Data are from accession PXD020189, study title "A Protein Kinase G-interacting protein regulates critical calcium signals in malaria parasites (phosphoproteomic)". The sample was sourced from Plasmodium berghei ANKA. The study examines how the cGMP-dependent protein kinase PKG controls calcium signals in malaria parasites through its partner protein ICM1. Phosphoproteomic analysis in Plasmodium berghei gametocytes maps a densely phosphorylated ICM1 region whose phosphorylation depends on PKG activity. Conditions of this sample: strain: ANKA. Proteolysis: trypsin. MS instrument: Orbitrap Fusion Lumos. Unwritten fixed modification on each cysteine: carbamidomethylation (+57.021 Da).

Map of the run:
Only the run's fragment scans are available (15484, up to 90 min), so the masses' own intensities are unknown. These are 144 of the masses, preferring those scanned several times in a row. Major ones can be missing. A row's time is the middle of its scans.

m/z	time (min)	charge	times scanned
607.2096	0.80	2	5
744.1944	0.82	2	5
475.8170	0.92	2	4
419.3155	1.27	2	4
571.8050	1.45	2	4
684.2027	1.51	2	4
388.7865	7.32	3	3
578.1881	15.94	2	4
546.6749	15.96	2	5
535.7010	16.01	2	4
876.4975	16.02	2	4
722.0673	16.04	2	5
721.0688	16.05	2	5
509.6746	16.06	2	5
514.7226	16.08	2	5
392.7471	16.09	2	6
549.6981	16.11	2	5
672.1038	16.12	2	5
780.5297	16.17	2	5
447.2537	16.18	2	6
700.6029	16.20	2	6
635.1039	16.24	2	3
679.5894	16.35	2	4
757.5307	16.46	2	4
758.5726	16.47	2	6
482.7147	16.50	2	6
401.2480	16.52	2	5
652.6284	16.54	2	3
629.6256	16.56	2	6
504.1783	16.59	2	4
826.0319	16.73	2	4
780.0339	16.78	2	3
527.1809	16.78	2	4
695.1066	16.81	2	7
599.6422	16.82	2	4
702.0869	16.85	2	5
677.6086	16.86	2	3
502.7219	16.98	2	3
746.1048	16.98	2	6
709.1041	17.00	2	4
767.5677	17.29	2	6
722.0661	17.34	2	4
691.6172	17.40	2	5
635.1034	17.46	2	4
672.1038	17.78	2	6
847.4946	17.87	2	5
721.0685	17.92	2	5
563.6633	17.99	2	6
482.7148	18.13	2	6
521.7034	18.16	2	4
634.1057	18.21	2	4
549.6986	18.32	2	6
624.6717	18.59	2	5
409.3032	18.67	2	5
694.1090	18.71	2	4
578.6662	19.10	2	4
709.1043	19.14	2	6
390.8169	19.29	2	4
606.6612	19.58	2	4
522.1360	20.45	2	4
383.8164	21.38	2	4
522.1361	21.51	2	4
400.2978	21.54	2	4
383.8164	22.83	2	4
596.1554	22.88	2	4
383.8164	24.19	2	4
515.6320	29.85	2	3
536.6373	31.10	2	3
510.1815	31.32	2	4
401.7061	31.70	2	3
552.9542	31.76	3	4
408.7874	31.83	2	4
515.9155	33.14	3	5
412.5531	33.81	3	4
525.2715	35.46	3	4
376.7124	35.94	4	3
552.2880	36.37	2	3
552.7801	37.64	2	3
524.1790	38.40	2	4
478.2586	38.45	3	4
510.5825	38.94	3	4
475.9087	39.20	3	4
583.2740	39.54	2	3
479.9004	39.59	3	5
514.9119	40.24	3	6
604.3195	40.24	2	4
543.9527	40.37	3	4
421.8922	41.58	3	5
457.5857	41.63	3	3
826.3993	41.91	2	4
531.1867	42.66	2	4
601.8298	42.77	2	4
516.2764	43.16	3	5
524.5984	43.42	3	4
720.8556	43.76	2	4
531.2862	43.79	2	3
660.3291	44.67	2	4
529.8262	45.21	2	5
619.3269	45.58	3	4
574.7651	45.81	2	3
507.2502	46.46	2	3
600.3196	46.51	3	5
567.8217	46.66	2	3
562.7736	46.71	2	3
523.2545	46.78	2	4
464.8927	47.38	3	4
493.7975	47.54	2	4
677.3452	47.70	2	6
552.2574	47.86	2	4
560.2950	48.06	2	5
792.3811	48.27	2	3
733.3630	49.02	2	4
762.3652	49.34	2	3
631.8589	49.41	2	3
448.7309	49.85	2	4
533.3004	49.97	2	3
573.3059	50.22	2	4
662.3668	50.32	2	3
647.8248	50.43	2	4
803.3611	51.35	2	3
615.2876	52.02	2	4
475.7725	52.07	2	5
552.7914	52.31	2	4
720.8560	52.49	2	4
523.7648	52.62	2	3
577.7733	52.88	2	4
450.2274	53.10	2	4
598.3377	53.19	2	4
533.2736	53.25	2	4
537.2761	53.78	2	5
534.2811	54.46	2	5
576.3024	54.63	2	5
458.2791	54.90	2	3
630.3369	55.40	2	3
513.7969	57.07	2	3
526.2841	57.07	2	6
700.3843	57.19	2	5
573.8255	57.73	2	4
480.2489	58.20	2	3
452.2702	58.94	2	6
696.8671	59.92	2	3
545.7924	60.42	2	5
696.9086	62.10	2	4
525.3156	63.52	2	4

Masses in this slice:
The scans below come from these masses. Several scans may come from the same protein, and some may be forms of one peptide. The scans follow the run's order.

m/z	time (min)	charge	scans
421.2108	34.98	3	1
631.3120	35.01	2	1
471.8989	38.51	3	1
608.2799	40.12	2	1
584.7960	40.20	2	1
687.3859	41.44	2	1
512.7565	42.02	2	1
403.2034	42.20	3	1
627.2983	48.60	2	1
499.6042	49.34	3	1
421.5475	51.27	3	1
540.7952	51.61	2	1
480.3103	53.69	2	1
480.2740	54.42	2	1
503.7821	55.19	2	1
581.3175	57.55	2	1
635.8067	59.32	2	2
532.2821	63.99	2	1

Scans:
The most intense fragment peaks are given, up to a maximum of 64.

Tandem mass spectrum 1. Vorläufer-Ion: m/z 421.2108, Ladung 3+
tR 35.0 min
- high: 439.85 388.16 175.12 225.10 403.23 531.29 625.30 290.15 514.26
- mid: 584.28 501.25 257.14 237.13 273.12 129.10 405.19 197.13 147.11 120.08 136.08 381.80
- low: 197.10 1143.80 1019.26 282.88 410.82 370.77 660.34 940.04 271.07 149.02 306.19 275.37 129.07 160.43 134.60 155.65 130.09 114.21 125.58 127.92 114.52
Assignment: SHYITEQIDR 99%
Source protein: Protein SOC2 (PBANKA_1442200, A0A509ASE5)
Annotated peaks: y1 = 175.12, y2 = 290.15, y3 = 403.23, y4 = 531.29, y5 = 660.34, b2 = 225.10, b3 = 388.16, b4 = 501.25, y2-NH3 = 273.12, y4-NH3 = 514.26, y4-H2O++ = 257.14, b5-H2O = 584.28, a2 = 197.10, immonium Y = 136.08

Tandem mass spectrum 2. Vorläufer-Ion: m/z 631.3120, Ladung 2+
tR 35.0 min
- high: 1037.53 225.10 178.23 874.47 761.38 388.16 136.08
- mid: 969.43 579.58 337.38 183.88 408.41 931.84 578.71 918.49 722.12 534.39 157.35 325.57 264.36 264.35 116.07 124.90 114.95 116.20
Assignment: SHYITEQIDR 90%
Source protein: Protein SOC2 (PBANKA_1442200, A0A509ASE5)
Annotated peaks: y6 = 761.38, y7 = 874.47, y8 = 1037.53, b2 = 225.10, b3 = 388.16, immonium Y = 136.08

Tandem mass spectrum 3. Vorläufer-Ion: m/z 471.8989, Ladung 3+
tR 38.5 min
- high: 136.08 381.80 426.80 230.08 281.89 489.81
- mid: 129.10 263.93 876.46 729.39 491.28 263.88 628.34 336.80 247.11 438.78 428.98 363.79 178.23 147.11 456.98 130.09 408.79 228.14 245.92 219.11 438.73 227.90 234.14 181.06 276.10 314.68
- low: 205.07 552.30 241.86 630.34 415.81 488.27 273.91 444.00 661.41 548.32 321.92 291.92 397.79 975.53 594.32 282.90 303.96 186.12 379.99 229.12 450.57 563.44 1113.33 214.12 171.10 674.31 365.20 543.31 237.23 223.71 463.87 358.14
Assignment: YM[Oxidation]GAVFTHGSISK 99%
Source protein: Protein SOC2 (PBANKA_1442200, A0A509ASE5)
Annotated peaks: y1 = 147.11, y2 = 234.14, y5 = 491.28, y6 = 628.34, y6++ = 314.68, y7 = 729.39, y7++ = 365.20, y8 = 876.46, y8++ = 438.73, y9 = 975.53, y9++ = 488.27, y11++ = 552.30, y1-H2O = 129.10, y1-NH3 = 130.09, b2-CH4SO = 247.11, prec-CH4SO+++ = 450.57, int GAV = 228.14, int M[Oxidation]GA = 276.10, immonium Y = 136.08

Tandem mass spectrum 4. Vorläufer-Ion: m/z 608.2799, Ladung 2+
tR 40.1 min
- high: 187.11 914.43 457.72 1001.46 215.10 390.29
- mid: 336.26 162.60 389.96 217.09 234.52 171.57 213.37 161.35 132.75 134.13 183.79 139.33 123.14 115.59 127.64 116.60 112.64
Assignment: DVSPDYYSAAK 60%
Source protein: Protein SOC2 (PBANKA_1442200, A0A509ASE5), if the peptide is right
Annotated peaks: y8 = 914.43, y8++ = 457.72, y9 = 1001.46, b2 = 215.10, a2 = 187.11

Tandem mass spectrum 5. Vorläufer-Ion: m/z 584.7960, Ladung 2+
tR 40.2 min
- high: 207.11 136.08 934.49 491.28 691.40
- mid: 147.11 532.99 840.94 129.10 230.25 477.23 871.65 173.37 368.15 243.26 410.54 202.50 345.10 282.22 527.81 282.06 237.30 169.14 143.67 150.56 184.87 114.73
Assignment: AYDQSIGSSLK 85%
Source protein: Protein SOC2 (PBANKA_1442200, A0A509ASE5)
Annotated peaks: y1 = 147.11, y5 = 491.28, y7 = 691.40, y9 = 934.49, y1-H2O = 129.10, a2 = 207.11, immonium Y = 136.08

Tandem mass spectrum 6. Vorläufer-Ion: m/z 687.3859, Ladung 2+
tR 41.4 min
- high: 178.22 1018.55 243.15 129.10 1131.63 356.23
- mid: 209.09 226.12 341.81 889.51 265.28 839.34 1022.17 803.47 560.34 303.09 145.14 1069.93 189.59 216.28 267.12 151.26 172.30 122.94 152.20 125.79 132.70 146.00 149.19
Assignment: NKIESLETNVVK 90%
Source protein: SPRY domain-containing protein, putative (PBANKA_1212700, A0A509AQ86)
Annotated peaks: y5 = 560.34, y8 = 889.51, y9 = 1018.55, y10 = 1131.63, b2 = 243.15, b3 = 356.23, y1-H2O = 129.10, b2-NH3 = 226.12

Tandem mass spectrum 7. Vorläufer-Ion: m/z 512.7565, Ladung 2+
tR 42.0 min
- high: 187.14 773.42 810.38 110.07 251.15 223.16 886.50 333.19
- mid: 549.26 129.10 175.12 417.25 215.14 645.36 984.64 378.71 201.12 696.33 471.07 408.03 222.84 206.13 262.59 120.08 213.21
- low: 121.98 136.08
Assignment: TLNFTDGTR 99%
Source protein: Protein SOC2 (PBANKA_1442200, A0A509ASE5)
Annotated peaks: y1 = 175.12, y3 = 333.19, y5 = 549.26, y6 = 696.33, y7 = 810.38, b2 = 215.14, a2 = 187.14, immonium F = 120.08
Looks chimeric with: HLQIDIER, 2+, precursor 512.28. Ions: b2 = 251.15, y3 = 417.25, y5 = 645.36, y6 = 773.42, y7 = 886.50

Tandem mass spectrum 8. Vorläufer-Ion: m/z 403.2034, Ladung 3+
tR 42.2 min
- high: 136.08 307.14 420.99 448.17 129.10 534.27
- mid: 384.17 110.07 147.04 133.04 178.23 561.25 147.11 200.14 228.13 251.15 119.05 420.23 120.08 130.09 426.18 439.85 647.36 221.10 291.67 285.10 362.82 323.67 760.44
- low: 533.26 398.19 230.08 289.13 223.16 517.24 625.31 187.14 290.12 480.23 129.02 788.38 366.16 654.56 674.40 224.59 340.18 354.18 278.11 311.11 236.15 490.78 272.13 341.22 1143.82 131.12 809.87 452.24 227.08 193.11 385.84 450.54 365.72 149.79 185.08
Assignment: YM[Oxidation]HLLNICK 99%
Source protein: Protein SOC2 (PBANKA_1442200, A0A509ASE5)
Annotated peaks: y1 = 147.11, y2 = 307.14, y3 = 420.23, y4 = 534.27, y5 = 647.36, y6 = 760.44, b2 = 311.11, b3 = 448.17, b3++ = 224.59, b4 = 561.25, b6 = 788.38, y1-H2O = 129.10, y1-NH3 = 130.09, y2-H2O = 289.13, y2-NH3 = 290.12, y4-NH3 = 517.24, b3-CH4SO = 384.17, b4-H2O++ = 272.13, a4 = 533.26, int LN-CO = 200.14, int HL-CO = 223.16, int LN = 228.13, int HL = 251.15, int M[Oxidation]H = 285.10, int LLN = 341.22, int M[Oxidation]HL = 398.19, immonium H = 110.07, immonium C(cam) = 133.04, immonium Y = 136.08

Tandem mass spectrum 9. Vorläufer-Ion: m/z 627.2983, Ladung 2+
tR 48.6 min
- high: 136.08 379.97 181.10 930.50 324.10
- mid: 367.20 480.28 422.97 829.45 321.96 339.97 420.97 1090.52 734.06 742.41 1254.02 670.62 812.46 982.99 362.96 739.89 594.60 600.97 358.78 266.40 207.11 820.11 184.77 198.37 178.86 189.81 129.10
Assignment: YCTSYVLYGK 99%
Source protein: Protein SOC2 (PBANKA_1442200, A0A509ASE5)
Annotated peaks: y3 = 367.20, y4 = 480.28, y6 = 742.41, y7 = 829.45, y8 = 930.50, y9 = 1090.52, b2 = 324.10, y1-H2O = 129.10, immonium Y = 136.08

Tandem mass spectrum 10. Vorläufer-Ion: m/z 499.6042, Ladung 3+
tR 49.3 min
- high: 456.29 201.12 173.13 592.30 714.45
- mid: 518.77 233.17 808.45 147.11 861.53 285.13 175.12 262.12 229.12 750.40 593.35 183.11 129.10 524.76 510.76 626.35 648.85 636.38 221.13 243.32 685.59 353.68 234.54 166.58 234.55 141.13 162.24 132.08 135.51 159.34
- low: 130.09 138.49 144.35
Assignment: LSLFNNSQHPAIR 99%
Source protein: SPRY domain-containing protein, putative (PBANKA_1212700, A0A509AQ86)
Annotated peaks: y1 = 175.12, y4 = 456.29, y5 = 593.35, y7 = 808.45, y9++ = 518.77, y10++ = 592.30, y11++ = 648.85, b2 = 201.12, b2-H2O = 183.11, a2 = 173.13, int FN = 262.12

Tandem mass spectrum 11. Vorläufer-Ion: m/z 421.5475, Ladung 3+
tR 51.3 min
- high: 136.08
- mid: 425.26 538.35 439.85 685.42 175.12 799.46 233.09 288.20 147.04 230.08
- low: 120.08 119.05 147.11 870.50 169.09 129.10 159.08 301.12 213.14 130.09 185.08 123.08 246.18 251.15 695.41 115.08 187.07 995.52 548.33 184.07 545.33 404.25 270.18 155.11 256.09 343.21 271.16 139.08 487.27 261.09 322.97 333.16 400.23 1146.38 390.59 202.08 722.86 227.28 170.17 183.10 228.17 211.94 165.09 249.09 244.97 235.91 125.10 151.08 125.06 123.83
Assignment: YNDANFLHLR 99%
Source protein: Protein SOC2 (PBANKA_1442200, A0A509ASE5)
Annotated peaks: y1 = 175.12, y2 = 288.20, y3 = 425.26, y3++ = 213.14, y4 = 538.35, y5 = 685.42, y5++ = 343.21, y6 = 799.46, y6++ = 400.23, y7 = 870.50, b2-NH3 = 261.09, int DA-CO = 159.08, int DA = 187.07, int ND-CO = 202.08, int ND = 230.08, int LH = 251.15, int NDA = 301.12, int ANF = 333.16, immonium F = 120.08, immonium Y = 136.08

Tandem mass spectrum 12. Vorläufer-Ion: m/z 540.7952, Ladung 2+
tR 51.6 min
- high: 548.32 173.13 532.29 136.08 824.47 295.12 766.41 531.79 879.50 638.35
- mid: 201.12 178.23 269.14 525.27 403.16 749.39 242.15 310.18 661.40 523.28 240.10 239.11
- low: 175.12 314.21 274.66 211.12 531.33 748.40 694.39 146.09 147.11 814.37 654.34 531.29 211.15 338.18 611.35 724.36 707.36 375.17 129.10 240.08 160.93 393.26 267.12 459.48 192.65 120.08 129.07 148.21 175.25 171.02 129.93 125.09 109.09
Assignment: QQYIPLYR 90%
Source protein: Protein SOC2 (PBANKA_1442200, A0A509ASE5)
Annotated peaks: y1 = 175.12, y2 = 338.18, y4 = 548.32, y4++ = 274.66, y5 = 661.40, y6 = 824.47, y4-NH3 = 531.29, b2-H2O = 239.11, b2-NH3 = 240.10, b3-NH3 = 403.16, prec-H2O++ = 531.79, immonium Y = 136.08
Looks chimeric with: SLIQISQYK, 2+, precursor 540.31. Ions: y1 = 147.11, b2 = 201.12, y2 = 310.18, b3 = 314.21, y4 = 525.27, y5 = 638.35, y6 = 766.41, y7 = 879.50

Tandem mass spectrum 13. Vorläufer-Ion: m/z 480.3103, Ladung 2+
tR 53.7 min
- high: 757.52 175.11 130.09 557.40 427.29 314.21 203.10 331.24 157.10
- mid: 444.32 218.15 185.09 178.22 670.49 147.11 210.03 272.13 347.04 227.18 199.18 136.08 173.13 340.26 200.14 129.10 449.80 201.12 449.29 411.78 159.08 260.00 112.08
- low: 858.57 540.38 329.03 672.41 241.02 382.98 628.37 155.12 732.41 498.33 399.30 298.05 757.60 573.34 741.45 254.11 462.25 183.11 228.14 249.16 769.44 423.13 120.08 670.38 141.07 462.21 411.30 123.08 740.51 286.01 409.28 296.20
Assignment: TTSIIIIAK 99%
Source protein: Protein SOC2 (PBANKA_1442200, A0A509ASE5)
Annotated peaks: y1 = 147.11, y2 = 218.15, y3 = 331.24, y4 = 444.32, y5 = 557.40, y6 = 670.49, y7 = 757.52, y8 = 858.57, b2 = 203.10, y1-H2O = 129.10, y1-NH3 = 130.09, y2-H2O = 200.14, y2-NH3 = 201.12, y3-NH3 = 314.21, y4-NH3 = 427.29, y5-NH3 = 540.38, b2-H2O = 185.09, b3-H2O = 272.13, a2 = 175.11, int II-CO = 199.18, int II = 227.18, int III = 340.26, int IIIA = 411.30

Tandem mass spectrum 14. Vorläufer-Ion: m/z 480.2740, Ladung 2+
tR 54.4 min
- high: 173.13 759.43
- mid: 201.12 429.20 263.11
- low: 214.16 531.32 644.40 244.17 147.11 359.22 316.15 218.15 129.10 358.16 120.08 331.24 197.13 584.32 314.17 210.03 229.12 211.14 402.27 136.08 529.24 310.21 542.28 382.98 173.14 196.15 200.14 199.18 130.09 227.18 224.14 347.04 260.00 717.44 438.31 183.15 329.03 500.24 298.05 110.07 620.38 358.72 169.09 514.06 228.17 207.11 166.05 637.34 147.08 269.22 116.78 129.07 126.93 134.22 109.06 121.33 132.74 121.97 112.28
Assignment: SLDIEAIAK 99%
Source protein: Protein SOC2 (PBANKA_1442200, A0A509ASE5)
Annotated peaks: y1 = 147.11, y2 = 218.15, y3 = 331.24, y4 = 402.27, y5 = 531.32, y6 = 644.40, y7 = 759.43, b2 = 201.12, b3 = 316.15, y1-H2O = 129.10, y1-NH3 = 130.09, y2-H2O = 200.14, a2 = 173.13, int LD = 229.12, int IEA = 314.17, int DIE = 358.16, int DIEA = 429.20

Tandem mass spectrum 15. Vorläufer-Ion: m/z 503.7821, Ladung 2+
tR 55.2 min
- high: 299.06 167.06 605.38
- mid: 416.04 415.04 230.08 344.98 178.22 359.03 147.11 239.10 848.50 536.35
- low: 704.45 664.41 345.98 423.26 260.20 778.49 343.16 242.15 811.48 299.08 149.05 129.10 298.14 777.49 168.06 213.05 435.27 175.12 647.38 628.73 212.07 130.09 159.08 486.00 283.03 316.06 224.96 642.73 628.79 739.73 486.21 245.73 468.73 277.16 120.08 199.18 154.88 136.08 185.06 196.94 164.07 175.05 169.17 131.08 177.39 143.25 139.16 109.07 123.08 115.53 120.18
Assignment: DNLQIYLK 99%
Source protein: Protein SOC2 (PBANKA_1442200, A0A509ASE5)
Annotated peaks: y1 = 147.11, y2 = 260.20, y3 = 423.26, y4 = 536.35, y5 = 664.41, y6 = 777.49, b2 = 230.08, b3 = 343.16, y1-H2O = 129.10, y1-NH3 = 130.09, y5-NH3 = 647.38, b2-H2O = 212.07, b2-NH3 = 213.05, immonium Y = 136.08
Looks chimeric with: GTGSVGIIFR, 2+, precursor 503.79. Ions: b2 = 159.08, y1 = 175.12, y3 = 435.27, y5 = 605.38, y6 = 704.45, y8 = 848.50

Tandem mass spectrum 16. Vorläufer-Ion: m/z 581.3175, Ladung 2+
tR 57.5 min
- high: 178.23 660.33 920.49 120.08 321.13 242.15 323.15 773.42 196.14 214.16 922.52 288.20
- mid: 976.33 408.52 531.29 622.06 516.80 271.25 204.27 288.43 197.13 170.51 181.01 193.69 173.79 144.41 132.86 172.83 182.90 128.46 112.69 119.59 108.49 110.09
Assignment: QLFLENEIR 99%
Source protein: Protein SOC2 (PBANKA_1442200, A0A509ASE5)
Annotated peaks: y2 = 288.20, y4 = 531.29, y5 = 660.33, y6 = 773.42, y7 = 920.49, b2 = 242.15, a2 = 214.16, immonium F = 120.08

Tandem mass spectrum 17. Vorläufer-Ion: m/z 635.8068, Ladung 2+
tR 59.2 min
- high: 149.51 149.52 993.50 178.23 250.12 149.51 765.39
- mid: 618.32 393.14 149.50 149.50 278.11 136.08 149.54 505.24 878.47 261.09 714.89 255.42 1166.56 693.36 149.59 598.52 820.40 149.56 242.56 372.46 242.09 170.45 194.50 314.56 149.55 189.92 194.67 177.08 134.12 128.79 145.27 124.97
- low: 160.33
Assignment: NYDLFLTNDR 99%
Source protein: Protein SOC2 (PBANKA_1442200, A0A509ASE5)
Annotated peaks: y4 = 505.24, y5 = 618.32, y6 = 765.39, y7 = 878.47, y8 = 993.50, b2 = 278.11, b3 = 393.14, b2-NH3 = 261.09, a2 = 250.12, immonium Y = 136.08

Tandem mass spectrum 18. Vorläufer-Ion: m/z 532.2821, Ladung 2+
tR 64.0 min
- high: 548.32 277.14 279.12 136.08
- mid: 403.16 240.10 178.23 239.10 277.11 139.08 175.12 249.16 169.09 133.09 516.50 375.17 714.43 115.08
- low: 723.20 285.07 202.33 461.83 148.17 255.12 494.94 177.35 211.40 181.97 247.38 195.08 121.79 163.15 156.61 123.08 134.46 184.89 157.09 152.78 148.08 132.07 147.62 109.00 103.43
Assignment: [Gln->pyro-Glu]-QQYIPLYR 35%
Source protein: Protein SOC2 (PBANKA_1442200, A0A509ASE5), if the peptide is right
Annotated peaks: y1 = 175.12, y4 = 548.32, b2 = 240.10, b3 = 403.16, a3 = 375.17, immonium Y = 136.08

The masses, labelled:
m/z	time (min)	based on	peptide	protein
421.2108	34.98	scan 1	SHYITEQIDR	Protein SOC2 (A0A509ASE5)
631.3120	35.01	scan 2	SHYITEQIDR	Protein SOC2 (A0A509ASE5)
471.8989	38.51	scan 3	YM[Oxidation]GAVFTHGSISK	Protein SOC2 (A0A509ASE5)
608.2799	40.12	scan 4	DVSPDYYSAAK (uncertain)	Protein SOC2 (A0A509ASE5), if the peptide is right
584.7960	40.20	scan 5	AYDQSIGSSLK	Protein SOC2 (A0A509ASE5)
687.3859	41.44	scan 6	NKIESLETNVVK	SPRY domain-containing protein, putative (A0A509AQ86)
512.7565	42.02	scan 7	TLNFTDGTR	Protein SOC2 (A0A509ASE5)
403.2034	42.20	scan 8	YM[Oxidation]HLLNICK	Protein SOC2 (A0A509ASE5)
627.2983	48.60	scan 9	YCTSYVLYGK	Protein SOC2 (A0A509ASE5)
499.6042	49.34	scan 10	LSLFNNSQHPAIR	SPRY domain-containing protein, putative (A0A509AQ86)
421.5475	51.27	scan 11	YNDANFLHLR	Protein SOC2 (A0A509ASE5)
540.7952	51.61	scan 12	QQYIPLYR	Protein SOC2 (A0A509ASE5)
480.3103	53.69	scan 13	TTSIIIIAK	Protein SOC2 (A0A509ASE5)
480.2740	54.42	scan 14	SLDIEAIAK	Protein SOC2 (A0A509ASE5)
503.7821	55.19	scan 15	DNLQIYLK	Protein SOC2 (A0A509ASE5)
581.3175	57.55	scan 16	QLFLENEIR	Protein SOC2 (A0A509ASE5)
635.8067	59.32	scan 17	NYDLFLTNDR	Protein SOC2 (A0A509ASE5)
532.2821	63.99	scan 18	[Gln->pyro-Glu]-QQYIPLYR (only a guess)	Protein SOC2 (A0A509ASE5), if the peptide is right

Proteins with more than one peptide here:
- Scans 1, 2, 3, 5, 7, 8, 9, 11, 12, 13, 14, 15, 16 and 17: 13 peptides of Protein SOC2 (PBANKA_1442200, A0A509ASE5). These scans cover residues 4296-4305, 4390-4397, 4426-4434, 4468-4480, 4595-4603, 4641-4648, 4669-4678, 4807-4816, 5076-5086, 5108-5117, 5128-5136, 5179-5187 and 5347-5355 of its 5367 residues. Scans 4 and 18 may belong here too.
- Scans 6 and 10: 2 peptides of SPRY domain-containing protein, putative (PBANKA_1212700, A0A509AQ86). These scans cover residues 1324-1335 and 1873-1885 of its 2017 residues.